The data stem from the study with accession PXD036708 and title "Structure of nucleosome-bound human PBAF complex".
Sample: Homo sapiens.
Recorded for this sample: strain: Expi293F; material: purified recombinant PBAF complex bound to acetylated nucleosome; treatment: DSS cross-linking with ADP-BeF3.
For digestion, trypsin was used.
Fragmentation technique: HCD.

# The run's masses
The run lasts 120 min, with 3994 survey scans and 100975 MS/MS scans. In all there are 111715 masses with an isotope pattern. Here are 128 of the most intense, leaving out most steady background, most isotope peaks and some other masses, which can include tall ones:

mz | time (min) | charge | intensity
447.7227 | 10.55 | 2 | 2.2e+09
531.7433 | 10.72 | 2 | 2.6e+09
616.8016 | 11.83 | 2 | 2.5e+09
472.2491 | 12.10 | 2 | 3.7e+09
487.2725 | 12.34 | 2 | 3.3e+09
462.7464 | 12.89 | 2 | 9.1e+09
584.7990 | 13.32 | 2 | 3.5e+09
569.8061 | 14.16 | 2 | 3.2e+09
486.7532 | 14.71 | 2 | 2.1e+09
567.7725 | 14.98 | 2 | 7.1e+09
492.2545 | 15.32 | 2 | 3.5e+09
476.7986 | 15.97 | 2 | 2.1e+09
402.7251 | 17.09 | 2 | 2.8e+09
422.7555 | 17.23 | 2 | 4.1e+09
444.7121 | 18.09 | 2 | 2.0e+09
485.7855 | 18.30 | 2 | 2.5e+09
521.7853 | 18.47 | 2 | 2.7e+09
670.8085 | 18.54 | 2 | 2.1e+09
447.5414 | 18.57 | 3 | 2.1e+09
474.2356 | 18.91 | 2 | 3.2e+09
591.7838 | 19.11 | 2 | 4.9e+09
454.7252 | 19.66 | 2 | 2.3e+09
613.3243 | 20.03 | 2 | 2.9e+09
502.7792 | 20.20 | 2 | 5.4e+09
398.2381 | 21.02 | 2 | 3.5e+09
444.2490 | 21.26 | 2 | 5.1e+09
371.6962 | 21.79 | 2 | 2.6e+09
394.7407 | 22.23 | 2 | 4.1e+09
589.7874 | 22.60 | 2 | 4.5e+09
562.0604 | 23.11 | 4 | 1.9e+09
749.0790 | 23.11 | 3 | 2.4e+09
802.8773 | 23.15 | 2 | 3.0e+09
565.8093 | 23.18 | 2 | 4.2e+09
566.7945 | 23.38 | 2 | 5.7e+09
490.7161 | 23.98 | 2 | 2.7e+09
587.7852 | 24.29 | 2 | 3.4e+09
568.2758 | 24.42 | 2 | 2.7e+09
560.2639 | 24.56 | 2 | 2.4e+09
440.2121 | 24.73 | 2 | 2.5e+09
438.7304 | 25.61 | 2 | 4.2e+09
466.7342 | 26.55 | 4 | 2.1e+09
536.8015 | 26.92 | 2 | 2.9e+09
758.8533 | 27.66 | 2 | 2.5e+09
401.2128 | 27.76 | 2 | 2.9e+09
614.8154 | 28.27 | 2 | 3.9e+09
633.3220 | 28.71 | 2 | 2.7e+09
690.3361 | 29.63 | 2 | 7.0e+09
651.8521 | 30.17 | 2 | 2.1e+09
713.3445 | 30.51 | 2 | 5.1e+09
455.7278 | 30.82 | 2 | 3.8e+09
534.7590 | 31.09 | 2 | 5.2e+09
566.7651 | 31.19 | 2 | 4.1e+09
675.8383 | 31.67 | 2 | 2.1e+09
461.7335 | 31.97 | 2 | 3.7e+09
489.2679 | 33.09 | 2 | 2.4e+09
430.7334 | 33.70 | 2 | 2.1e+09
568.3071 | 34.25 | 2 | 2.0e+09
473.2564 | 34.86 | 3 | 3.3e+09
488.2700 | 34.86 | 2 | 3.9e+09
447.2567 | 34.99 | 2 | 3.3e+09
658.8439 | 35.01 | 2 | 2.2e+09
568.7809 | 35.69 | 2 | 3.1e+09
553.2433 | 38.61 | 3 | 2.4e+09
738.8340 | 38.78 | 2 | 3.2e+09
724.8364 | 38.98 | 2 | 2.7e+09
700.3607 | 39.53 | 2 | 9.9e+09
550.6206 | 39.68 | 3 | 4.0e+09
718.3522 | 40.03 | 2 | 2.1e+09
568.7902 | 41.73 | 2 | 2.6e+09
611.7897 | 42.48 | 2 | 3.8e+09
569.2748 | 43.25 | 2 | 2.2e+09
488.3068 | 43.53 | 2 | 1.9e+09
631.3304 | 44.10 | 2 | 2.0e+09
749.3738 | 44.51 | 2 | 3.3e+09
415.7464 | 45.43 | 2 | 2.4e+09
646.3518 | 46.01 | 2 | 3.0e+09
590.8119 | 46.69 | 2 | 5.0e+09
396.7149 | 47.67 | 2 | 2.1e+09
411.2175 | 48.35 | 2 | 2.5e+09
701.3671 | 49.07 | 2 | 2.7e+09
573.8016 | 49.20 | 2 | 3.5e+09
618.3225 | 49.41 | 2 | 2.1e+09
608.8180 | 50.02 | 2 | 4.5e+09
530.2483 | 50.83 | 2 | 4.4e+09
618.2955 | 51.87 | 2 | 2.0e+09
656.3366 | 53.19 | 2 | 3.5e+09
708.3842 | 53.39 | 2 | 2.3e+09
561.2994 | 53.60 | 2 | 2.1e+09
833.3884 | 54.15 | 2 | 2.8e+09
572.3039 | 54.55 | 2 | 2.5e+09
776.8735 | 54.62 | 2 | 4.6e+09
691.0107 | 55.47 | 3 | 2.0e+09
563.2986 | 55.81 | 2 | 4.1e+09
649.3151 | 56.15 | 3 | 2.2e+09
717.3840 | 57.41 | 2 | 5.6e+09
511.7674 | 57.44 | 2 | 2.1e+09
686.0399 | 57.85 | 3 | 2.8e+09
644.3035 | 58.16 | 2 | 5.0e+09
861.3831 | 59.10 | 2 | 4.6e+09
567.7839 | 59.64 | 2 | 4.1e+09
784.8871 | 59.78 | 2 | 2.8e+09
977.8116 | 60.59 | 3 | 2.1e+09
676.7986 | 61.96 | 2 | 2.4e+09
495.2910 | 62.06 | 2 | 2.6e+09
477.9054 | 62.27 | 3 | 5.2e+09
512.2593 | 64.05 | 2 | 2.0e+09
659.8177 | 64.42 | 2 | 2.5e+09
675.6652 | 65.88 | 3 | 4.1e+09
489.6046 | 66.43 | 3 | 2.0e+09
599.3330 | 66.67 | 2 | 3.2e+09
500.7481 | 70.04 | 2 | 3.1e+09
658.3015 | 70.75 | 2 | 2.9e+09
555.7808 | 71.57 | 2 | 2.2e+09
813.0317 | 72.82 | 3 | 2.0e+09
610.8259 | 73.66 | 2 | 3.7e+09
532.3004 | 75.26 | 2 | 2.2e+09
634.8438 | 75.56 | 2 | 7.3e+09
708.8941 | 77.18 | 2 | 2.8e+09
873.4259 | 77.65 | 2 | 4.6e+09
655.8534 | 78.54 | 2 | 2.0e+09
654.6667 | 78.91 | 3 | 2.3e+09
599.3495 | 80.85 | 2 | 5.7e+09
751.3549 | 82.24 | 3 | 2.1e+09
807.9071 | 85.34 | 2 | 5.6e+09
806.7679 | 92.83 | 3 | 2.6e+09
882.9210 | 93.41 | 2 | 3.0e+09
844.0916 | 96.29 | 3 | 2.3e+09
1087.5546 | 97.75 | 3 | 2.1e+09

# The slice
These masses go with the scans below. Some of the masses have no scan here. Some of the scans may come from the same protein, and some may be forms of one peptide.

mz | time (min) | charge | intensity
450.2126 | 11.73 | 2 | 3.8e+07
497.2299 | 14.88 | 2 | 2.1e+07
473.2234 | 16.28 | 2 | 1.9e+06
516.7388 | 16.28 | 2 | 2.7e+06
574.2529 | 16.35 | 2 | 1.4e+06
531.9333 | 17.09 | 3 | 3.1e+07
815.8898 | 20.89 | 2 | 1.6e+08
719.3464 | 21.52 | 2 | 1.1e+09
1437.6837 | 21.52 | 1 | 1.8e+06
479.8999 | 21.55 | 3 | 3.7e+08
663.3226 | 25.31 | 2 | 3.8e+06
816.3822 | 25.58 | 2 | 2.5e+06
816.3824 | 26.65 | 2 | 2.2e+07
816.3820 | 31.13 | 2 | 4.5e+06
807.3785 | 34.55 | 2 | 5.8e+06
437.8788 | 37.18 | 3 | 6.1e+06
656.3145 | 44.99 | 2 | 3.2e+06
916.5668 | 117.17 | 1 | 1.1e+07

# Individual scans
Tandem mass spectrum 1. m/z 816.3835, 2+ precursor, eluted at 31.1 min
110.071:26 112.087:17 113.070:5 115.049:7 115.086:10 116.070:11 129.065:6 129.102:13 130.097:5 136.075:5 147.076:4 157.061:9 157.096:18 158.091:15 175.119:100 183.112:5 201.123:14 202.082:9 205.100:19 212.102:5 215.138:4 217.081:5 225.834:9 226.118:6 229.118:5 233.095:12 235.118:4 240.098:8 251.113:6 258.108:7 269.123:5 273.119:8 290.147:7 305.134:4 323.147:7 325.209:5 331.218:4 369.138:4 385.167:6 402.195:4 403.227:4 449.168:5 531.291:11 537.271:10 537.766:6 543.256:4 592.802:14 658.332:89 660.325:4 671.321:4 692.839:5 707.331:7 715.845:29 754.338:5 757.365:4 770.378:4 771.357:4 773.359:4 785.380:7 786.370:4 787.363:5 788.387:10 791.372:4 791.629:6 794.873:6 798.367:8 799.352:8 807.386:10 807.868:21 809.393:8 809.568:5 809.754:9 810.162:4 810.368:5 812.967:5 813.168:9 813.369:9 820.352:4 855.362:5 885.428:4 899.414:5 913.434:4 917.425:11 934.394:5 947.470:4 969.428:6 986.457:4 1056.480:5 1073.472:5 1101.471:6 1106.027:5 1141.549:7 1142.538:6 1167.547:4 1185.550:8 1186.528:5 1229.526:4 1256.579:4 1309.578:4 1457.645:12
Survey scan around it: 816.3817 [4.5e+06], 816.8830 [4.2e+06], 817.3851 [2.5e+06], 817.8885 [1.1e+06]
Assignments: 175.119 (y1) | 290.147 (y2) | 403.227 (y3) | 531.291 (y4) | 660.325 (y5) | 788.387 (y6) | 917.425 (y7) | 537.271 (y8(2+)) | 658.332 (y10(2+)) | 715.845 (y11(2+)) | 202.082 (b2) | 1101.471 (b9) | 1229.526 (b10) | 1457.645 (b12) | 158.091 (y1-NH3) | 273.119 (y2-NH3) | 770.378 (y6-H2O) | 771.357 (y6-NH3) | 899.414 (y7-H2O) | 1185.550 (y9-NH3) | 707.331 (y11-NH3(2+)) | 807.386 (precursor-H2O(2+)) | 807.868 (precursor-NH3(2+)) | 201.123 (N(deam)L-CO internal) | 229.118 (N(deam)L internal) | 240.098 (EQ-H2O internal) | 258.108 (EQ internal) | 112.087 (Imm-R-NH3)
First choice: SNN(deam)LEREQEQLDR
Posterior probability: 99%
From: Bromodomain-containing protein 7 (BRD7, Q9NPI1)

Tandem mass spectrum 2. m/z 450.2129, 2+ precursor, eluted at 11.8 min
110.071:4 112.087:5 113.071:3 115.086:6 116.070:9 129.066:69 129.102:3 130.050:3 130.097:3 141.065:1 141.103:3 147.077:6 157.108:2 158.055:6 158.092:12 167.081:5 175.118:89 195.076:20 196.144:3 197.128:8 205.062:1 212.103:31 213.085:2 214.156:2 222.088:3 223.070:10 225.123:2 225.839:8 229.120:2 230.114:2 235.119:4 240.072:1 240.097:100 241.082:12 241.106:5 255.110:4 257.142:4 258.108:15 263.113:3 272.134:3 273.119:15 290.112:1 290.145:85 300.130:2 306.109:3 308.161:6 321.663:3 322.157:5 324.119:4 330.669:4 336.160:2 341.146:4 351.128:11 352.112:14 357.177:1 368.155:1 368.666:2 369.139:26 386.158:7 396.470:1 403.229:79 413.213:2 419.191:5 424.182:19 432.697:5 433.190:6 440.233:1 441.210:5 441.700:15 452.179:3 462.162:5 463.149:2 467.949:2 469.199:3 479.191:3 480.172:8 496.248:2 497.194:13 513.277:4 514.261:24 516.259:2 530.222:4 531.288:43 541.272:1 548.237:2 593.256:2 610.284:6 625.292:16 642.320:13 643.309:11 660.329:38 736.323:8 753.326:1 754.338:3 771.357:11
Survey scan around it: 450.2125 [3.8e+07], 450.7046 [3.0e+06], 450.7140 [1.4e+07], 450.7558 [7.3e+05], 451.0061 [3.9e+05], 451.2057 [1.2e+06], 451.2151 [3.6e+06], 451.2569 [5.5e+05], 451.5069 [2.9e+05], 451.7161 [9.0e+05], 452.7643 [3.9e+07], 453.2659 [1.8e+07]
Against scan 1, this peptide measures about 732.34 Da lighter. Shared peaks include scan 1's y1, y2, y3, y4 and y5. Moved by the same mass: scan 1's b9 to 369.139 (b3 here), b10 to 497.194 (b4 here).
Assignments: 175.118 (y1) | 290.145 (y2) | 403.229 (y3) | 531.288 (y4) | 660.329 (y5) | 330.669 (y5(2+)) | 240.097 (b2) | 369.139 (b3) | 497.194 (b4) | 610.284 (b5) | 157.108 (y1-H2O) | 158.092 (y1-NH3) | 272.134 (y2-H2O) | 273.119 (y2-NH3) | 513.277 (y4-H2O) | 514.261 (y4-NH3) | 257.142 (y4-H2O(2+)) | 642.320 (y5-H2O) | 643.309 (y5-NH3) | 321.663 (y5-H2O(2+)) | 322.157 (y5-NH3(2+)) | 771.357 (y6-NH3) | 222.088 (b2-H2O) | 223.070 (b2-NH3) | 351.128 (b3-H2O) | 352.112 (b3-NH3) | 479.191 (b4-H2O) | 480.172 (b4-NH3) | 593.256 (b5-NH3) | 212.103 (a2) | 341.146 (a3) | 441.210 (precursor-H2O(2+)) | 441.700 (precursor-NH3(2+)) | 229.120 (LD internal) | 230.114 (QE-CO internal) | 258.108 (QE internal) | 357.177 (QLD internal) | 112.087 (Imm-R-NH3)
First choice: E(-h2o)QEQLDR
Posterior probability: 85%
Lower-ranked matches: anything else (confidence 15%)
From: Bromodomain-containing protein 7 (BRD7, Q9NPI1)

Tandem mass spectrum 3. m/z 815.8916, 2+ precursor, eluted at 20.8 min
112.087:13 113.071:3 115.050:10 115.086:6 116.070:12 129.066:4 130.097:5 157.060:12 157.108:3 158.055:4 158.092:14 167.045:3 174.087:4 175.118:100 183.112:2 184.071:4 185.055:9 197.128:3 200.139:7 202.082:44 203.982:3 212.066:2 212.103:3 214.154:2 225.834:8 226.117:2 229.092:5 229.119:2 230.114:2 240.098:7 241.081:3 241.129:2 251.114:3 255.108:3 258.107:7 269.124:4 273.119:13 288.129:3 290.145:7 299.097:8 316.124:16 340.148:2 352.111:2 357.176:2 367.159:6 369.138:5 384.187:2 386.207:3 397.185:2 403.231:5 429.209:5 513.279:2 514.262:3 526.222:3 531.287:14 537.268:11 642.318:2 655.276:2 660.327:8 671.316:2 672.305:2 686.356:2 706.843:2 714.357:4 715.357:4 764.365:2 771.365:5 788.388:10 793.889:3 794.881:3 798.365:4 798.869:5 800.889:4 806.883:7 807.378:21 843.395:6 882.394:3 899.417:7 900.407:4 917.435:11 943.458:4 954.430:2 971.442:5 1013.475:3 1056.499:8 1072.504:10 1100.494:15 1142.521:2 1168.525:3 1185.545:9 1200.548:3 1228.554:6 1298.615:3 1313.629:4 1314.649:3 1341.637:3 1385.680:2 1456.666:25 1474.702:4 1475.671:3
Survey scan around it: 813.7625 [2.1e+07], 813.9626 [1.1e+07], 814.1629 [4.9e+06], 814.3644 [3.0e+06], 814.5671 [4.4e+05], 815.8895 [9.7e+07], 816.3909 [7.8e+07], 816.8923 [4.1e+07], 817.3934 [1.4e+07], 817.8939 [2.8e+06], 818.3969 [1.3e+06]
Compared with scan 1, this peptide measures about 0.98 Da lighter. Recurring here: that scan's y1, y2, y3, y4, y5, y6, y7 and y8(2+). Moved by the same mass, divided by the ion's charge: scan 1's b9 to 1100.494, b10 to 1228.554, b12 to 1456.666, y11(2+) to 715.357.
Assignments: 175.118 (y1) | 290.145 (y2) | 403.231 (y3) | 531.287 (y4) | 660.327 (y5) | 788.388 (y6) | 917.435 (y7) | 537.268 (y8(2+)) | 715.357 (y11(2+)) | 202.082 (b2) | 316.124 (b3) | 429.209 (b4) | 714.357 (b6) | 843.395 (b7) | 971.442 (b8) | 1100.494 (b9) | 1228.554 (b10) | 1341.637 (b11) | 671.316 (b11(2+)) | 1456.666 (b12) | 157.108 (y1-H2O) | 158.092 (y1-NH3) | 273.119 (y2-NH3) | 386.207 (y3-NH3) | 513.279 (y4-H2O) | 514.262 (y4-NH3) | 642.318 (y5-H2O) | 771.365 (y6-NH3) | 899.417 (y7-H2O) | 900.407 (y7-NH3) | 1056.499 (y8-NH3) | 1185.545 (y9-NH3) | 706.843 (y11-NH3(2+)) | 184.071 (b2-H2O) | 185.055 (b2-NH3) | 299.097 (b3-NH3) | 954.430 (b8-NH3) | 174.087 (a2) | 288.129 (a3) | 686.356 (a6) | 943.458 (a8) | 1072.504 (a9) | 806.883 (precursor-H2O(2+)) | 807.378 (precursor-NH3(2+)) | 229.092 (NN internal) | 229.119 (LD internal) | 230.114 (EQ-CO internal) | 240.098 (EQ-H2O internal) | 258.107 (EQ internal) | 357.176 (NLE internal) | 112.087 (Imm-R-NH3)
First choice: SNNLEREQEQLDR
Posterior probability: 99%
From: Bromodomain-containing protein 7 (BRD7, Q9NPI1)

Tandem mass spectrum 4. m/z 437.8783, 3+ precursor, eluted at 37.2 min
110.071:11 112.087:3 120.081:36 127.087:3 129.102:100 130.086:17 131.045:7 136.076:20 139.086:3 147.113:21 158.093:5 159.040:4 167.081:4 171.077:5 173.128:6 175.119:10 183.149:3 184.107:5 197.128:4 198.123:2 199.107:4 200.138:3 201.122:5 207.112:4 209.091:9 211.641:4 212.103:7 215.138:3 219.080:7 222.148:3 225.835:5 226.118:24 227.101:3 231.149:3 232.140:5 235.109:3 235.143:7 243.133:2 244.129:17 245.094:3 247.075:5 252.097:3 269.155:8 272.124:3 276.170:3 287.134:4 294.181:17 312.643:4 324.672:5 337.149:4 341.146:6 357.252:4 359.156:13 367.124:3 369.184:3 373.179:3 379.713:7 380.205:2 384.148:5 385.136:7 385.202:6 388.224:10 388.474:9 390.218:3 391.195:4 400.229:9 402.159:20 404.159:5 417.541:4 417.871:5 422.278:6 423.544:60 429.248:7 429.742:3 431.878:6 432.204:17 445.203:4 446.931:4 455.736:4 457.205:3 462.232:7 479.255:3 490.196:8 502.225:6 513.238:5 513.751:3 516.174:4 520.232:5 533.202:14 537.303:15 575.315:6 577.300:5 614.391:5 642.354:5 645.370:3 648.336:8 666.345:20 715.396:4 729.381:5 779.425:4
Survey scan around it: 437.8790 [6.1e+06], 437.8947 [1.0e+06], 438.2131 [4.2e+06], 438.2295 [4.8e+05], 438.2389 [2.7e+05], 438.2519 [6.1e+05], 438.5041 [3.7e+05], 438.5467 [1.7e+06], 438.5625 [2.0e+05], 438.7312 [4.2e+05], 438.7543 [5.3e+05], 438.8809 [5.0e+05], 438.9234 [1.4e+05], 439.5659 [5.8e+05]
Assignments: 147.113 (y1) | 294.181 (y2) | 422.278 (y3) | 211.641 (y3(2+)) | 537.303 (y4) | 269.155 (y4(2+)) | 666.345 (y5) | 779.425 (y6) | 390.218 (y6(2+)) | 455.736 (y7(2+)) | 577.300 (y9(2+)) | 385.202 (y9(3+)) | 159.040 (b1) | 287.134 (b2) | 402.159 (b3) | 533.202 (b4) | 129.102 (y1-H2O) | 130.086 (y1-NH3) | 276.170 (y2-H2O) | 648.336 (y5-H2O) | 324.672 (y5-H2O(2+)) | 384.148 (b3-H2O) | 385.136 (b3-NH3) | 516.174 (b4-NH3) | 131.045 (a1) | 431.878 (precursor-H2O(3+)) | 432.204 (precursor-NH3(3+)) | 391.195 (DKF internal) | 120.081 (Imm-F)
First choice: (carb)-DKDMLEDKFK
Posterior probability: 85%
Lower-ranked matches: anything else (confidence 15%)
From: Bromodomain-containing protein 7 (BRD7, Q9NPI1)

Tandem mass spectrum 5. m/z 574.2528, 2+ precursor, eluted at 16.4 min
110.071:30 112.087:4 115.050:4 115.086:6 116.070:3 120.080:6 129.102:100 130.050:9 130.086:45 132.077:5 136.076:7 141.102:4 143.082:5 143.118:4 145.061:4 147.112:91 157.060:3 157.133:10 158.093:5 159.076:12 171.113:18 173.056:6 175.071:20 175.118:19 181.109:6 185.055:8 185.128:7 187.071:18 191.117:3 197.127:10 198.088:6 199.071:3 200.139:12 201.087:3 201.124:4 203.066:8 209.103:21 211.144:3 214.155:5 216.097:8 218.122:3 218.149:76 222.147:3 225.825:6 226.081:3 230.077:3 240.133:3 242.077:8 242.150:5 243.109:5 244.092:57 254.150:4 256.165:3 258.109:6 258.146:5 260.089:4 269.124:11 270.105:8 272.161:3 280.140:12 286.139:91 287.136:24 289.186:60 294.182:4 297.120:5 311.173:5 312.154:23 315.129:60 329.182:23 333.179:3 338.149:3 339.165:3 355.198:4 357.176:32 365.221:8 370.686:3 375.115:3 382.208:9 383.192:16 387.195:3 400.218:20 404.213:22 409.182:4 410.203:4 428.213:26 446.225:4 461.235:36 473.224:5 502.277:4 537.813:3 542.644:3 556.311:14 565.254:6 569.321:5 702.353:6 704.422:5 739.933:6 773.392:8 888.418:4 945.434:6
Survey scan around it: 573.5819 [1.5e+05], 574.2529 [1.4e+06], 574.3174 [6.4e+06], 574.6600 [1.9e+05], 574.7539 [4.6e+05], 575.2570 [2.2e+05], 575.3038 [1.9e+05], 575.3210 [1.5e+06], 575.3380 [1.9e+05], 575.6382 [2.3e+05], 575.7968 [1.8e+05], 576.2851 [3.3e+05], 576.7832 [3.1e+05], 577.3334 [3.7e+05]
Assignments: 147.112 (y1) | 294.182 (y2) | 365.221 (y3) | 502.277 (y4) | 702.353 (y6) | 773.392 (y7) | 387.195 (y7(2+)) | 888.418 (y8) | 945.434 (y9) | 473.224 (y9(2+)) | 203.066 (b2) | 260.089 (b3) | 375.115 (b4) | 129.102 (y1-H2O) | 130.086 (y1-NH3) | 185.055 (b2-H2O) | 242.077 (b3-H2O) | 175.071 (a2) | 565.254 (precursor-H2O(2+)) | 244.092 (GDA internal) | 280.140 (AHA internal) | 409.182 (AEAH internal) | 110.071 (Imm-H) | 120.080 (Imm-F)
First choice: DSGDAEAHAFK
Posterior probability: 99%
From: Bromodomain-containing protein 7 (BRD7, Q9NPI1)

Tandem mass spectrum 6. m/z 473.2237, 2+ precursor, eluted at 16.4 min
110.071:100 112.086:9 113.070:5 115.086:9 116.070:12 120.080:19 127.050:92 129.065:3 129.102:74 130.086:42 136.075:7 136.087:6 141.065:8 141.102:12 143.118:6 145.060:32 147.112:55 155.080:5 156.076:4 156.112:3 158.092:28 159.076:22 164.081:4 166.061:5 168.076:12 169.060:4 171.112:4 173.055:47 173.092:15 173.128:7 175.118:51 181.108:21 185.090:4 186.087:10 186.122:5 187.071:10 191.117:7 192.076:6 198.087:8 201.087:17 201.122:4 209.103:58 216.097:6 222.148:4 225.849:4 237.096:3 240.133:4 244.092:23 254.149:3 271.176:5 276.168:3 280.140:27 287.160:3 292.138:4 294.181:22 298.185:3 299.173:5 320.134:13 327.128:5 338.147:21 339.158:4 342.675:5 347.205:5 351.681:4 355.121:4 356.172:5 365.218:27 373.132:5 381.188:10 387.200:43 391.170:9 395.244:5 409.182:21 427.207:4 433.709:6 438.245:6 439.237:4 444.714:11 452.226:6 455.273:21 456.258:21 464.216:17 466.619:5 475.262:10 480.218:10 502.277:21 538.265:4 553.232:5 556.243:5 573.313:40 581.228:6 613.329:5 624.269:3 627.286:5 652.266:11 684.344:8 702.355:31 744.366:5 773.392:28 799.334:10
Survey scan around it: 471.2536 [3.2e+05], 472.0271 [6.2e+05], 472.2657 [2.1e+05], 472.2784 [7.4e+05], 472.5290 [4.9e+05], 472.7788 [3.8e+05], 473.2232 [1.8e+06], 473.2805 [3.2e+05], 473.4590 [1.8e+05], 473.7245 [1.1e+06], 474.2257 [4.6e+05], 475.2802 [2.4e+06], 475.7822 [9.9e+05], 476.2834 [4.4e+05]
Against scan 5, this peptide measures about 202.06 Da lighter. Shared peaks include scan 5's y1, y2, y3, y4, y6, y7 and y7(2+). Shifted by that mass: scan 5's b4 to 173.055 (b2 here).
Assignments: 147.112 (y1) | 294.181 (y2) | 365.218 (y3) | 502.277 (y4) | 573.313 (y5) | 287.160 (y5(2+)) | 702.355 (y6) | 351.681 (y6(2+)) | 773.392 (y7) | 387.200 (y7(2+)) | 444.714 (y8(2+)) | 173.055 (b2) | 244.092 (b3) | 373.132 (b4) | 581.228 (b6) | 652.266 (b7) | 799.334 (b8) | 129.102 (y1-H2O) | 130.086 (y1-NH3) | 276.168 (y2-H2O) | 347.205 (y3-H2O) | 684.344 (y6-H2O) | 342.675 (y6-H2O(2+)) | 355.121 (b4-H2O) | 391.170 (b8-H2O(2+)) | 145.060 (a2) | 216.097 (a3) | 553.232 (a6) | 624.269 (a7) | 464.216 (precursor-H2O(2+)) | 159.076 (DA-CO internal) | 173.092 (AE-CO internal) | 181.108 (AH-CO internal) | 187.071 (DA internal) | 201.087 (AE internal) | 209.103 (AH internal) | 280.140 (AHA internal) | 320.134 (EAH-H2O internal) | 338.147 (EAH internal) | 356.172 (HAF internal) | 409.182 (AEAH internal) | 427.207 (AHAF internal) | 110.071 (Imm-H) | 120.080 (Imm-F)
First choice: GDAEAHAFK
Posterior probability: 99%
From: Bromodomain-containing protein 7 (BRD7, Q9NPI1)

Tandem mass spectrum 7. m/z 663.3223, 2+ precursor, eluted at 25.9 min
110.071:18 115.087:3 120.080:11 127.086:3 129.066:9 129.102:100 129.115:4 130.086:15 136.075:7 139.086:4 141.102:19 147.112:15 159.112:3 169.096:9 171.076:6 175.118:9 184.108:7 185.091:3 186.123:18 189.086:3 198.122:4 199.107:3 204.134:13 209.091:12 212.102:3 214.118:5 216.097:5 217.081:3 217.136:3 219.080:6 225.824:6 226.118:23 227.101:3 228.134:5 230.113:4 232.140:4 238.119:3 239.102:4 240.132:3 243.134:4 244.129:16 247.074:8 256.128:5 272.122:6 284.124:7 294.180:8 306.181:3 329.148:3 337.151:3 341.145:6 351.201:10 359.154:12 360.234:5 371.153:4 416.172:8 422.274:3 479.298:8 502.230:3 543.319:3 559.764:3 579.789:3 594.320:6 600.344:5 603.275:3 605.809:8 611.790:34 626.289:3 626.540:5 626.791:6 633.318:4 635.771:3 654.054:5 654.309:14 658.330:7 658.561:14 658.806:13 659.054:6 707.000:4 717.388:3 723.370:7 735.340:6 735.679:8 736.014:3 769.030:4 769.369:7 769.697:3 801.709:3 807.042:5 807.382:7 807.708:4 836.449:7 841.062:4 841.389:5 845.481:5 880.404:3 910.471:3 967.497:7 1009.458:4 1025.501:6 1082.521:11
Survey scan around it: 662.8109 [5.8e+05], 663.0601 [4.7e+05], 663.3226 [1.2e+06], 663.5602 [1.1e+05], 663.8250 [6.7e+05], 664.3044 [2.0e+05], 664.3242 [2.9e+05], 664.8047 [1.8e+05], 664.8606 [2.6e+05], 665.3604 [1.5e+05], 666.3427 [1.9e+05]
Assignments: 147.112 (y1) | 294.180 (y2) | 479.298 (y3) | 594.320 (y4) | 723.370 (y5) | 836.449 (y6) | 967.497 (y7) | 1082.521 (y8) | 605.809 (y9(2+)) | 244.129 (b2) | 359.154 (b3) | 603.275 (b5) | 129.102 (y1-H2O) | 130.086 (y1-NH3) | 226.118 (b2-H2O) | 227.101 (b2-NH3) | 341.145 (b3-H2O) | 654.309 (precursor-H2O(2+)) | 120.080 (Imm-F)
First choice: DKDMLEDK(cam)FK
Posterior probability: 70%
Lower-ranked matches: anything else (confidence 30%)
From: Bromodomain-containing protein 7 (BRD7, Q9NPI1), if the peptide is right

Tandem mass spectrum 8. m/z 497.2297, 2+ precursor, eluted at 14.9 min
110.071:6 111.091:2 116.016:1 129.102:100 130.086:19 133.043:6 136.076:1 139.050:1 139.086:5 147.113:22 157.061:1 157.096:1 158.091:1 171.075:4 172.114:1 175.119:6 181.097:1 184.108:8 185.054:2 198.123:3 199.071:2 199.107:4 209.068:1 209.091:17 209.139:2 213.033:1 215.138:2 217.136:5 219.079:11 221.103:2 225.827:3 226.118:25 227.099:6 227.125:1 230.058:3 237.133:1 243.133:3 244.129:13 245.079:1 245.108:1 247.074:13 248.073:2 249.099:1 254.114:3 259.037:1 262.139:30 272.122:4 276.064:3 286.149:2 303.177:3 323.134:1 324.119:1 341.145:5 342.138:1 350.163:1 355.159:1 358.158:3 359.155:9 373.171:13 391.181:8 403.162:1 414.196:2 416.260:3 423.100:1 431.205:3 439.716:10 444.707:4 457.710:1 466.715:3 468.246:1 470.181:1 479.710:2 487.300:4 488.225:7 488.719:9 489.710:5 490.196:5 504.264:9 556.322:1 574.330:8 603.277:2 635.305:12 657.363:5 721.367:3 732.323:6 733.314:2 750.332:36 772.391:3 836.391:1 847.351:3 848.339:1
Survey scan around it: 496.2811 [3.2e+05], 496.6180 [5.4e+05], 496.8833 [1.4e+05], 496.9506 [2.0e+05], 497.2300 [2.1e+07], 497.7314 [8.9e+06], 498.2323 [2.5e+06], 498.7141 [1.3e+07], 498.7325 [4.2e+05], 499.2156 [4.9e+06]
Assignments: 147.113 (y1) | 262.139 (y2) | 391.181 (y3) | 504.264 (y4) | 635.305 (y5) | 750.332 (y6) | 439.716 (y7(2+)) | 244.129 (b2) | 359.155 (b3) | 490.196 (b4) | 603.277 (b5) | 732.323 (b6) | 847.351 (b7) | 129.102 (y1-H2O) | 130.086 (y1-NH3) | 373.171 (y3-H2O) | 431.205 (y7-NH3(2+)) | 226.118 (b2-H2O) | 227.099 (b2-NH3) | 341.145 (b3-H2O) | 488.225 (precursor-H2O(2+)) | 488.719 (precursor-NH3(2+)) | 215.138 (LE-CO internal) | 219.079 (DM-CO internal) | 243.133 (LE internal) | 247.074 (DM internal) | 358.158 (LED internal)
First choice: DKDMLEDK
Posterior probability: 99%
From: Bromodomain-containing protein 7 (BRD7, Q9NPI1)

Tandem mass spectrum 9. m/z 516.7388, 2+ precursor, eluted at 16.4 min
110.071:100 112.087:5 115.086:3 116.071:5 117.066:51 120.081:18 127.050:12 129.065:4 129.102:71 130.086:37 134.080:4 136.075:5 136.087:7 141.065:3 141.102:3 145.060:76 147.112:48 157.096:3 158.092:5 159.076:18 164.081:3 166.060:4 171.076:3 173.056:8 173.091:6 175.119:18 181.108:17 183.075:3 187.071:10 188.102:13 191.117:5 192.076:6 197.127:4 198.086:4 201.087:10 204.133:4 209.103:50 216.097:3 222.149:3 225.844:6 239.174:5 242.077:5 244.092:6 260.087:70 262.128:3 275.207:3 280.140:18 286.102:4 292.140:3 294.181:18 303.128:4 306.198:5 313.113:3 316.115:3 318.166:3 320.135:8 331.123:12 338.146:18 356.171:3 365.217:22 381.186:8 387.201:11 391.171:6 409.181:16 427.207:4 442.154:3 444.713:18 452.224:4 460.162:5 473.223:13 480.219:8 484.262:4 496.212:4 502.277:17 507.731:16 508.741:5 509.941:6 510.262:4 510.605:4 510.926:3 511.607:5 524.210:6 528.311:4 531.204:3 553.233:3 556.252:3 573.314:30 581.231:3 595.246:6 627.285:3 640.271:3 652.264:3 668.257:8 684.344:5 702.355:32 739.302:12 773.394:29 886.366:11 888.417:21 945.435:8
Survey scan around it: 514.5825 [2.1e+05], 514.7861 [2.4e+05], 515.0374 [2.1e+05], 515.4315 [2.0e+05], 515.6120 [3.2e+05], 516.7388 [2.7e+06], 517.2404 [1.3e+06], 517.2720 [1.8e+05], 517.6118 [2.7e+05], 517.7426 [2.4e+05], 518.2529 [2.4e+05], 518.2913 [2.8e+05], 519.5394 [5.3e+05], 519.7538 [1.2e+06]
Compared with scan 6, this peptide measures about 87.03 Da heavier. The two peak together, so the shorter may have broken off the longer in the ion source. Shared peaks include scan 6's y2, y3, y4, y5, y6, y7, y7(2+) and y8(2+). Shifted by that mass: that scan's b2 to 260.087 (b3 here), b3 to 331.123 (b4 here), b4 to 460.162 (b5 here), b6 to 668.257 (b7 here), b7 to 739.302 (b8 here).
Assignments: 147.112 (y1) | 294.181 (y2) | 365.217 (y3) | 502.277 (y4) | 573.314 (y5) | 702.355 (y6) | 773.394 (y7) | 387.201 (y7(2+)) | 888.417 (y8) | 444.713 (y8(2+)) | 945.435 (y9) | 473.223 (y9(2+)) | 145.060 (b2) | 260.087 (b3) | 331.123 (b4) | 460.162 (b5) | 531.204 (b6) | 668.257 (b7) | 739.302 (b8) | 886.366 (b9) | 129.102 (y1-H2O) | 130.086 (y1-NH3) | 484.262 (y4-H2O) | 684.344 (y6-H2O) | 127.050 (b2-H2O) | 242.077 (b3-H2O) | 313.113 (b4-H2O) | 442.154 (b5-H2O) | 117.066 (a2) | 303.128 (a4) | 640.271 (a7) | 507.731 (precursor-H2O(2+)) | 159.076 (DA-CO internal) | 173.056 (GD internal) | 173.091 (AE-CO internal) | 181.108 (AH-CO internal) | 183.075 (AE-H2O internal) | 187.071 (DA internal) | 201.087 (AE internal) | 209.103 (AH internal) | 244.092 (GDA internal) | 280.140 (AHA internal) | 316.115 (DAE internal) | 320.135 (EAH-H2O internal) | 338.146 (EAH internal) | 356.171 (HAF internal) | 409.181 (AEAH internal) | 427.207 (AHAF internal) | 110.071 (Imm-H) | 120.081 (Imm-F)
First choice: SGDAEAHAFK
Posterior probability: 99%
From: Bromodomain-containing protein 7 (BRD7, Q9NPI1)

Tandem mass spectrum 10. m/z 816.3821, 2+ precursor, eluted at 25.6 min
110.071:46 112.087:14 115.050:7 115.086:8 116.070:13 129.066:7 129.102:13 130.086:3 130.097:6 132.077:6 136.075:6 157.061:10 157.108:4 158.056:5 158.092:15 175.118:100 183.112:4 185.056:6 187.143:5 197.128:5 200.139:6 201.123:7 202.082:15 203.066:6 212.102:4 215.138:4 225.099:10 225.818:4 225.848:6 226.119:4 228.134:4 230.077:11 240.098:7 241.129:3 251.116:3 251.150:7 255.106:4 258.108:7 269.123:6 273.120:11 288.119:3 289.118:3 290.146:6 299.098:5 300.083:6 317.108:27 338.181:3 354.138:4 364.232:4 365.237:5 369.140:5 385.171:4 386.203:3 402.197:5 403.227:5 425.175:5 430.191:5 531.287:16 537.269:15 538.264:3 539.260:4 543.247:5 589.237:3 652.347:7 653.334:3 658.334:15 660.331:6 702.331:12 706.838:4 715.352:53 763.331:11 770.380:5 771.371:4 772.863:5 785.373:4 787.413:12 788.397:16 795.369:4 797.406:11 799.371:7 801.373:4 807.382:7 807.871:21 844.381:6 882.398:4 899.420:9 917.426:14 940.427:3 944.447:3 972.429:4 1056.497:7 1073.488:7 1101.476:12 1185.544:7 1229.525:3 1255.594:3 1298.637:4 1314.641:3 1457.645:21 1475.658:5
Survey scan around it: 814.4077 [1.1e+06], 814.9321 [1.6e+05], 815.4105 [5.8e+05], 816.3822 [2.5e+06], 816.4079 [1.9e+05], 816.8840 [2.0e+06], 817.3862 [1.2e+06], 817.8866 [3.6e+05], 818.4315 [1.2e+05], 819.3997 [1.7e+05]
The same precursor as scan 1, but 6 min earlier. A modification may sit on another residue here, which would move the fragments between the two sites. Recurring here: scan 1's y2, y3, y4, y5, y6, y7, y8(2+) and y10(2+).
Assignments: 175.118 (y1) | 290.146 (y2) | 403.227 (y3) | 531.287 (y4) | 660.331 (y5) | 788.397 (y6) | 917.426 (y7) | 537.269 (y8(2+)) | 658.334 (y10(2+)) | 715.352 (y11(2+)) | 772.863 (y12(2+)) | 203.066 (b2) | 317.108 (b3) | 430.191 (b4) | 844.381 (b7) | 972.429 (b8) | 1101.476 (b9) | 1229.525 (b10) | 1457.645 (b12) | 157.108 (y1-H2O) | 158.092 (y1-NH3) | 273.120 (y2-NH3) | 386.203 (y3-NH3) | 770.380 (y6-H2O) | 771.371 (y6-NH3) | 899.420 (y7-H2O) | 1056.497 (y8-NH3) | 1185.544 (y9-NH3) | 1298.637 (y10-NH3) | 706.838 (y11-NH3(2+)) | 185.056 (b2-H2O) | 299.098 (b3-H2O) | 300.083 (b3-NH3) | 289.118 (a3) | 402.197 (a4) | 1073.488 (a9) | 807.382 (precursor-H2O(2+)) | 807.871 (precursor-NH3(2+)) | 200.139 (NL-CO internal) | 202.082 (N(deam)N-CO internal) | 228.134 (NL internal) | 230.077 (N(deam)N internal) | 240.098 (EQ-H2O internal) | 258.108 (EQ internal) | 543.247 (EREQ internal) | 112.087 (Imm-R-NH3)
First choice: SN(deam)NLEREQEQLDR
Posterior probability: 95%
From: Bromodomain-containing protein 7 (BRD7, Q9NPI1)

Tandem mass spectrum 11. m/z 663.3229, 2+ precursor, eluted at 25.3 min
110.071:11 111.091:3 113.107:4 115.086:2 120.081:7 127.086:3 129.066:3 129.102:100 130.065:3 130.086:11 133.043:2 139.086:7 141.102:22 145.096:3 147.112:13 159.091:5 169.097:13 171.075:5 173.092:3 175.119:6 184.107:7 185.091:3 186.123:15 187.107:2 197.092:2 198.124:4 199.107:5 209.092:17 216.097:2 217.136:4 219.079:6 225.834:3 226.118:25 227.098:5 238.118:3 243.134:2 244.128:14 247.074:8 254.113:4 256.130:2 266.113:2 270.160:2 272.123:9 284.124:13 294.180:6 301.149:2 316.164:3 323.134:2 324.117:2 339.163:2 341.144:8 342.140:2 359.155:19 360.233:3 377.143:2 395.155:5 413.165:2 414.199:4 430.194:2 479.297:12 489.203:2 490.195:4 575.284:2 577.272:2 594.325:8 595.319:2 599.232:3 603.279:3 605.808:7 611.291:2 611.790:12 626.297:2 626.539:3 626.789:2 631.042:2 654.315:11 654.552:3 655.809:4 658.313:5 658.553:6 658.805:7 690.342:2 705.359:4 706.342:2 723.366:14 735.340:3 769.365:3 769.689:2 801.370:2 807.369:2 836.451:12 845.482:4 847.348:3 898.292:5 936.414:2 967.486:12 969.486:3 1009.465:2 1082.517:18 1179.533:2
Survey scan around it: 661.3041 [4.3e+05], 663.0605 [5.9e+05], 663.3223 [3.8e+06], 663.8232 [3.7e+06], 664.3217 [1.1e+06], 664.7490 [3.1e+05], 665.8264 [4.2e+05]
Against scan 8, the neutral mass is about 332.19 Da heavier. Shared peaks include scan 8's b2, b3, b4, b5, b7 and y1. Moved by the same mass: that scan's y2 to 594.325 (y4 here), y3 to 723.366 (y5 here), y4 to 836.451 (y6 here), y5 to 967.486 (y7 here), y6 to 1082.517 (y8 here).
Assignments: 147.112 (y1) | 294.180 (y2) | 479.297 (y3) | 594.325 (y4) | 723.366 (y5) | 836.451 (y6) | 967.486 (y7) | 1082.517 (y8) | 605.808 (y9(2+)) | 244.128 (b2) | 359.155 (b3) | 490.195 (b4) | 603.279 (b5) | 847.348 (b7) | 1179.533 (b9) | 129.102 (y1-H2O) | 130.086 (y1-NH3) | 705.359 (y5-H2O) | 706.342 (y5-NH3) | 226.118 (b2-H2O) | 341.144 (b3-H2O) | 575.284 (a5) | 654.315 (precursor-H2O(2+)) | 430.194 (EDK(cam) internal) | 489.203 (DMLE internal) | 120.081 (Imm-F)
First choice: DKDMLEDK(cam)FK
Posterior probability: 90%
From: Bromodomain-containing protein 7 (BRD7, Q9NPI1)

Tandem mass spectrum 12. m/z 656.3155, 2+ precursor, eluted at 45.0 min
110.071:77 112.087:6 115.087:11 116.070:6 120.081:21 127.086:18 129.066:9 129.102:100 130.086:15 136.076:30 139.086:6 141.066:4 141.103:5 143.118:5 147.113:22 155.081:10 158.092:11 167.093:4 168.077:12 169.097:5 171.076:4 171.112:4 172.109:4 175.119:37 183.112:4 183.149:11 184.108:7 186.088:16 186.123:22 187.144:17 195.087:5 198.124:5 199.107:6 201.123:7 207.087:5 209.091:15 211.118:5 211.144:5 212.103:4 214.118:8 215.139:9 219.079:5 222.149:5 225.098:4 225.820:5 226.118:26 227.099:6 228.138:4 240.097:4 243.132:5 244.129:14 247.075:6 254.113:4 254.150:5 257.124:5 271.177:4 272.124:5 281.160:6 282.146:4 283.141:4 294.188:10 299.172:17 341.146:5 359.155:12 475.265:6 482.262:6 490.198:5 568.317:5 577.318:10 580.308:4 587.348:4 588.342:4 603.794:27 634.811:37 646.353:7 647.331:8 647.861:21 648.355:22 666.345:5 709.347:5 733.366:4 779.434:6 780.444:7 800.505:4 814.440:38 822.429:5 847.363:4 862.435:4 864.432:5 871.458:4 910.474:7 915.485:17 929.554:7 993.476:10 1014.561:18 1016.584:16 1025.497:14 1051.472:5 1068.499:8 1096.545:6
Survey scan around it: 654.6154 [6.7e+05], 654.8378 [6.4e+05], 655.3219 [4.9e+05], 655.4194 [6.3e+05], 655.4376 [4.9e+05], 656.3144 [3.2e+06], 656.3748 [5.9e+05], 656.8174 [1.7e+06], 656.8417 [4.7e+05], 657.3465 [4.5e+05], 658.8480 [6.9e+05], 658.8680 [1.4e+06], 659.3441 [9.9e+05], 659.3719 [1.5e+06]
Assignments: 147.113 (y1) | 580.308 (y4) | 709.347 (y5) | 822.429 (y6) | 1068.499 (y8) | 244.129 (b2) | 359.155 (b3) | 490.198 (b4) | 847.363 (b7) | 129.102 (y1-H2O) | 130.086 (y1-NH3) | 1051.472 (y8-NH3) | 226.118 (b2-H2O) | 227.099 (b2-NH3) | 341.146 (b3-H2O) | 120.081 (Imm-F)
First choice: DKDMLEDK(carb)FK
Posterior probability: 40%
Lower-ranked matches: anything else (confidence 60%)
From: Bromodomain-containing protein 7 (BRD7, Q9NPI1), if the peptide is right

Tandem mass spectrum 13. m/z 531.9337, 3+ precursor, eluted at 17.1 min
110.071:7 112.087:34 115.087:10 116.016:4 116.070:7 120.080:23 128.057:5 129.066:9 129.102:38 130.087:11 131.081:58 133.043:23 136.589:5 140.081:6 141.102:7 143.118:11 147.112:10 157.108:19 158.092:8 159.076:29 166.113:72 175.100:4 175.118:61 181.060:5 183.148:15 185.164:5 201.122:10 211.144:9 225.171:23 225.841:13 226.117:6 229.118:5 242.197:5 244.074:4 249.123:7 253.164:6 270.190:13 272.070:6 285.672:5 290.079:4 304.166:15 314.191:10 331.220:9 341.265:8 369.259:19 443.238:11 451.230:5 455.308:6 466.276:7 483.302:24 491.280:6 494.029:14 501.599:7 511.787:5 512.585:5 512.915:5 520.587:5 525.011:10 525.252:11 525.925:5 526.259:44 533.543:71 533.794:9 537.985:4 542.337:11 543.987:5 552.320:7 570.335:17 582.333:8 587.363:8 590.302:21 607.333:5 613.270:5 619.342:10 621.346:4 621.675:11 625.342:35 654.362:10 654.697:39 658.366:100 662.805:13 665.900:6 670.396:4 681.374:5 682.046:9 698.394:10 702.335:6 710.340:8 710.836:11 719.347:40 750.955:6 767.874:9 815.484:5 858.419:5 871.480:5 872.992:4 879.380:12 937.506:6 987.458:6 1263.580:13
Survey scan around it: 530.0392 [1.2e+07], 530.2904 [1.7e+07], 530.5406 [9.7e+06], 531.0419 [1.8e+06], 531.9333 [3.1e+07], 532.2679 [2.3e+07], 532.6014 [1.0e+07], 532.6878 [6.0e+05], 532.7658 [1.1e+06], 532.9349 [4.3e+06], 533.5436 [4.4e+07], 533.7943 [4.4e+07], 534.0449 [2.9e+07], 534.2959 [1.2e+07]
Assignments: 175.118 (y1) | 331.220 (y2) | 166.113 (y2(2+)) | 607.333 (y4) | 304.166 (y4(2+)) | 613.270 (y9(2+)) | 662.805 (y10(2+)) | 719.347 (y11(2+)) | 270.190 (b2) | 369.259 (b3) | 483.302 (b4) | 570.335 (b5) | 285.672 (b5(2+)) | 698.394 (b6) | 858.419 (b7) | 987.458 (b8) | 1263.580 (b10) | 710.340 (b11(2+)) | 157.108 (y1-H2O) | 158.092 (y1-NH3) | 314.191 (y2-NH3) | 443.238 (y3-NH3) | 590.302 (y4-NH3) | 879.380 (y6-NH3) | 710.836 (y11-NH3(2+)) | 253.164 (b2-NH3) | 466.276 (b4-NH3) | 552.320 (b5-H2O) | 681.374 (b6-NH3) | 242.197 (a2) | 341.265 (a3) | 455.308 (a4) | 542.337 (a5) | 670.396 (a6) | 525.925 (precursor-H2O(3+)) | 526.259 (precursor-NH3(3+)) | 112.087 (Imm-R-NH3) | 120.080 (Imm-F) | 133.043 (Imm-C(cam))
First choice: RLVNSQC(cam)EFERR
Posterior probability: 99%
From: Bromodomain-containing protein 7 (BRD7, Q9NPI1)

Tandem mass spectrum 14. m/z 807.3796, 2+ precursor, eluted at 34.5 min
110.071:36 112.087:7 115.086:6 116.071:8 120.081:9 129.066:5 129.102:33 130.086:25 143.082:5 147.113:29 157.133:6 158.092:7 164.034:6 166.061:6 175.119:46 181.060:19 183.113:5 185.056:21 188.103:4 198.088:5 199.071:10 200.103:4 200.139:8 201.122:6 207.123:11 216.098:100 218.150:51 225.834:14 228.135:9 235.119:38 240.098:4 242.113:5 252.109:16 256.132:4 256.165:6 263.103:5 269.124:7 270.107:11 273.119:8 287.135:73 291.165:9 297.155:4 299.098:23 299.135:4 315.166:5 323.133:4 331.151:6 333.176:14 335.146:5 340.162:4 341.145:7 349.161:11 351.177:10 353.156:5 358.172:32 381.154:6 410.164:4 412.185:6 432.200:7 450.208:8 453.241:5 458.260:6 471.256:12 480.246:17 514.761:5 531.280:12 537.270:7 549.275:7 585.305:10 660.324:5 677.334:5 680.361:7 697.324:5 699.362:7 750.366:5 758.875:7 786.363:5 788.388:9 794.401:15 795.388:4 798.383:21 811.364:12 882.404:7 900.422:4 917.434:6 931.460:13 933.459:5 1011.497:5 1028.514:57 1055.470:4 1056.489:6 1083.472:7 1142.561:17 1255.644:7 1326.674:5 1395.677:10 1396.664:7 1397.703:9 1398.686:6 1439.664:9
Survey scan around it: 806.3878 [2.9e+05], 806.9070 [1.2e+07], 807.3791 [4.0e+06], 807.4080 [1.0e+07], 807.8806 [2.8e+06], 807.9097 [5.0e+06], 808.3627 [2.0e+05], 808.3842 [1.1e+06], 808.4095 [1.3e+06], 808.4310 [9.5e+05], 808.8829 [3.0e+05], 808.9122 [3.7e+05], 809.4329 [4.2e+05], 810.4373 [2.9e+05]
Relative to scan 3, this peptide measures about 17.02 Da lighter. Recurring here: that scan's y1, y4, y5, y6, y7 and y8(2+). Moved by the same mass: that scan's b2 to 185.056, b3 to 299.098, b4 to 412.185, b6 to 697.324, b9 to 1083.472.
Assignments: 175.119 (y1) | 531.280 (y4) | 660.324 (y5) | 788.388 (y6) | 917.434 (y7) | 537.270 (y8(2+)) | 185.056 (b2) | 299.098 (b3) | 412.185 (b4) | 697.324 (b6) | 349.161 (b6(2+)) | 1083.472 (b9) | 1439.664 (b12) | 158.092 (y1-NH3) | 273.119 (y2-NH3) | 900.422 (y7-NH3) | 450.208 (y7-H2O(2+)) | 1056.489 (y8-NH3) | 340.162 (b6-H2O(2+)) | 1055.470 (a9) | 798.383 (precursor-H2O(2+)) | 112.087 (Imm-R-NH3)
First choice: SN(-nh3)NLEREQEQLDR
Posterior probability: 60%
Lower-ranked matches: SNN(-nh3)LEREQEQLDR (confidence 15%); anything else (confidence 25%)
The doubt is over which residue is modified.
From: Bromodomain-containing protein 7 (BRD7, Q9NPI1), if the peptide is right

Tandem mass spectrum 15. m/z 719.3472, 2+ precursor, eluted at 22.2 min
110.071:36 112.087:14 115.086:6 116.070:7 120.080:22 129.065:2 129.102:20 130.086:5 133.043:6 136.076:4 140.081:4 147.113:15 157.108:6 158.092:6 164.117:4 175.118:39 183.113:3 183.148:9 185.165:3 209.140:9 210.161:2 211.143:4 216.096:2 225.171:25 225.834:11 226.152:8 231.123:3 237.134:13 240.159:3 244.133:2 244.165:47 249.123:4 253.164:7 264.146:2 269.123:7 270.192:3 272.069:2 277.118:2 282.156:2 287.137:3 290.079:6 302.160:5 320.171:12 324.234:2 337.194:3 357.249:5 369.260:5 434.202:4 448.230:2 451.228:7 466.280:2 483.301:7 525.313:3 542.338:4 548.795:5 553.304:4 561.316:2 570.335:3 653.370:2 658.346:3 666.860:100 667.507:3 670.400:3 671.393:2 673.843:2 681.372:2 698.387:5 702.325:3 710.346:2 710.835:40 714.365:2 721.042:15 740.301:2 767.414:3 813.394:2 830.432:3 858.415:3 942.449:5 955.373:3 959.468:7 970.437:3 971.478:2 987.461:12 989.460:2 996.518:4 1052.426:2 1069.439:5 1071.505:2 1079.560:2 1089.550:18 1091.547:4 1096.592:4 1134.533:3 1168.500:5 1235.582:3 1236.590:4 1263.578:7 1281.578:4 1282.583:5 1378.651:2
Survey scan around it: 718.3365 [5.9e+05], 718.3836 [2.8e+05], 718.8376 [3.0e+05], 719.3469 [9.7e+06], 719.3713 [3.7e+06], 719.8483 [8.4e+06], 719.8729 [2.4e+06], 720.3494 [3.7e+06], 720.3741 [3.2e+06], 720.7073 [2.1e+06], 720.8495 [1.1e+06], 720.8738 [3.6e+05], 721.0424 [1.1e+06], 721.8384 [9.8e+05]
Relative to scan 13, this peptide measures about 156.10 Da lighter. Shared peaks include scan 13's b3, b4, b5, b6, b7, b8, b10 and y1. Shifted by that mass: that scan's y4 to 451.228 (y3 here).
Assignments: 175.118 (y1) | 451.228 (y3) | 740.301 (y5) | 1069.439 (y8) | 1168.500 (y9) | 1281.578 (y10) | 270.192 (b2) | 369.260 (b3) | 483.301 (b4) | 570.335 (b5) | 698.387 (b6) | 858.415 (b7) | 987.461 (b8) | 1134.533 (b9) | 1263.578 (b10) | 157.108 (y1-H2O) | 158.092 (y1-NH3) | 287.137 (y2-NH3) | 434.202 (y3-NH3) | 253.164 (b2-NH3) | 466.280 (b4-NH3) | 553.304 (b5-NH3) | 681.372 (b6-NH3) | 970.437 (b8-NH3) | 542.338 (a5) | 670.400 (a6) | 830.432 (a7) | 959.468 (a8) | 1235.582 (a10) | 710.346 (precursor-H2O(2+)) | 710.835 (precursor-NH3(2+)) | 112.087 (Imm-R-NH3) | 120.080 (Imm-F) | 133.043 (Imm-C(cam)) | 1236.590 (a10 M+1) | 1282.583 (y10 M+1)
First choice: RLVNSQC(cam)EFER
Posterior probability: 99%
From: Bromodomain-containing protein 7 (BRD7, Q9NPI1)

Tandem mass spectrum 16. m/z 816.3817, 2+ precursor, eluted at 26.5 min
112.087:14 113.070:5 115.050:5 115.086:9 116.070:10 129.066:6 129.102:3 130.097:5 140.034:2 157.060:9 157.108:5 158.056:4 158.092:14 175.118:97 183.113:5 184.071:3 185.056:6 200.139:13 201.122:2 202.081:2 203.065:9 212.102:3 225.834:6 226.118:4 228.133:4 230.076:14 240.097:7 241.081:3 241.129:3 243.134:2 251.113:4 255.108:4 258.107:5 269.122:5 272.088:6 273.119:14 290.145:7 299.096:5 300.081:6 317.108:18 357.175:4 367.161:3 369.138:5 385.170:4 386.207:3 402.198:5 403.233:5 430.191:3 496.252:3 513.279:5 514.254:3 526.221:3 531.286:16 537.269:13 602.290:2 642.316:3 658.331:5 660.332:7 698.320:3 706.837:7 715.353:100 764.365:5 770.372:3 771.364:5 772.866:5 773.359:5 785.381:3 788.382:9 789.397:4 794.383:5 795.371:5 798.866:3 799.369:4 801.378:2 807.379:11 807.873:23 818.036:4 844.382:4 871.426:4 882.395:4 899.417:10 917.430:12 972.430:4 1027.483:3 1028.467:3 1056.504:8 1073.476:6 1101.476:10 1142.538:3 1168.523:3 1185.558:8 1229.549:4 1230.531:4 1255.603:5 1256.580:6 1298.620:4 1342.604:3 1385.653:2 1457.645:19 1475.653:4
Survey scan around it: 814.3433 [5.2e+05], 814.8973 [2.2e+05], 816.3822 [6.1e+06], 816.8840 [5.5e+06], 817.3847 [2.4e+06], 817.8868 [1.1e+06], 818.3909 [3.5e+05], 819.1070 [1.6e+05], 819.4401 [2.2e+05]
Same precursor as scan 10. The peaks in common include scan 10's y4, y5, y6, y7, y8(2+), y10(2+), y11(2+) and y12(2+).
Assignments: 175.118 (y1) | 290.145 (y2) | 403.233 (y3) | 531.286 (y4) | 660.332 (y5) | 788.382 (y6) | 917.430 (y7) | 537.269 (y8(2+)) | 658.331 (y10(2+)) | 715.353 (y11(2+)) | 772.866 (y12(2+)) | 203.065 (b2) | 317.108 (b3) | 430.191 (b4) | 844.382 (b7) | 972.430 (b8) | 1101.476 (b9) | 1457.645 (b12) | 157.108 (y1-H2O) | 158.092 (y1-NH3) | 273.119 (y2-NH3) | 386.207 (y3-NH3) | 513.279 (y4-H2O) | 642.316 (y5-H2O) | 770.372 (y6-H2O) | 771.364 (y6-NH3) | 899.417 (y7-H2O) | 1056.504 (y8-NH3) | 1298.620 (y10-NH3) | 706.837 (y11-NH3(2+)) | 185.056 (b2-H2O) | 299.096 (b3-H2O) | 300.081 (b3-NH3) | 402.198 (a4) | 1073.476 (a9) | 807.379 (precursor-H2O(2+)) | 807.873 (precursor-NH3(2+)) | 200.139 (NL-CO internal) | 202.081 (N(deam)N-CO internal) | 228.133 (NL internal) | 230.076 (N(deam)N internal) | 240.097 (EQ-H2O internal) | 243.134 (LE internal) | 258.107 (EQ internal) | 357.175 (NLE internal) | 112.087 (Imm-R-NH3)
First choice: SN(deam)NLEREQEQLDR
Posterior probability: 98%
From: Bromodomain-containing protein 7 (BRD7, Q9NPI1)

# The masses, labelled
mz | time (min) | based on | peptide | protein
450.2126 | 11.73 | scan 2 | E(-h2o)QEQLDR | BRD7
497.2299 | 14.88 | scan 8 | DKDMLEDK | BRD7
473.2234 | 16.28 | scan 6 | GDAEAHAFK | BRD7
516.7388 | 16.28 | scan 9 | SGDAEAHAFK | BRD7
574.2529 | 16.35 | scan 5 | DSGDAEAHAFK | BRD7
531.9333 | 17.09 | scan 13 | RLVNSQC(cam)EFERR | BRD7
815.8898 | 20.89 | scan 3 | SNNLEREQEQLDR | BRD7
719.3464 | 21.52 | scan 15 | RLVNSQC(cam)EFER | BRD7
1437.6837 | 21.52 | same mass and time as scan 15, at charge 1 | RLVNSQC(cam)EFER | BRD7
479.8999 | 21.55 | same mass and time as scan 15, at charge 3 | RLVNSQC(cam)EFER | BRD7
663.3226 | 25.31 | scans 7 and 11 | DKDMLEDK(cam)FK | BRD7
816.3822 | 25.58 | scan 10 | SN(deam)NLEREQEQLDR | BRD7
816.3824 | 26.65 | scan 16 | SN(deam)NLEREQEQLDR | BRD7
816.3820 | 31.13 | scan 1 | SNN(deam)LEREQEQLDR | BRD7
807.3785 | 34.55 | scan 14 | SN(-nh3)NLEREQEQLDR (uncertain) | BRD7, if the peptide is right
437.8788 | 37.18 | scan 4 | (carb)-DKDMLEDKFK | BRD7
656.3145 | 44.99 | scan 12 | DKDMLEDK(carb)FK (only a guess) | BRD7, if the peptide is right
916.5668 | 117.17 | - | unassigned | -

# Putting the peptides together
- Scans 1, 2, 3, 4, 5, 6, 8, 9, 10, 11, 13, 15 and 16: 9 peptides of Bromodomain-containing protein 7 (BRD7, Q9NPI1). These scans cover residues 278-288, 298-320 and 332-343 of its 651 residues. Scans 7, 12 and 14 may belong here too.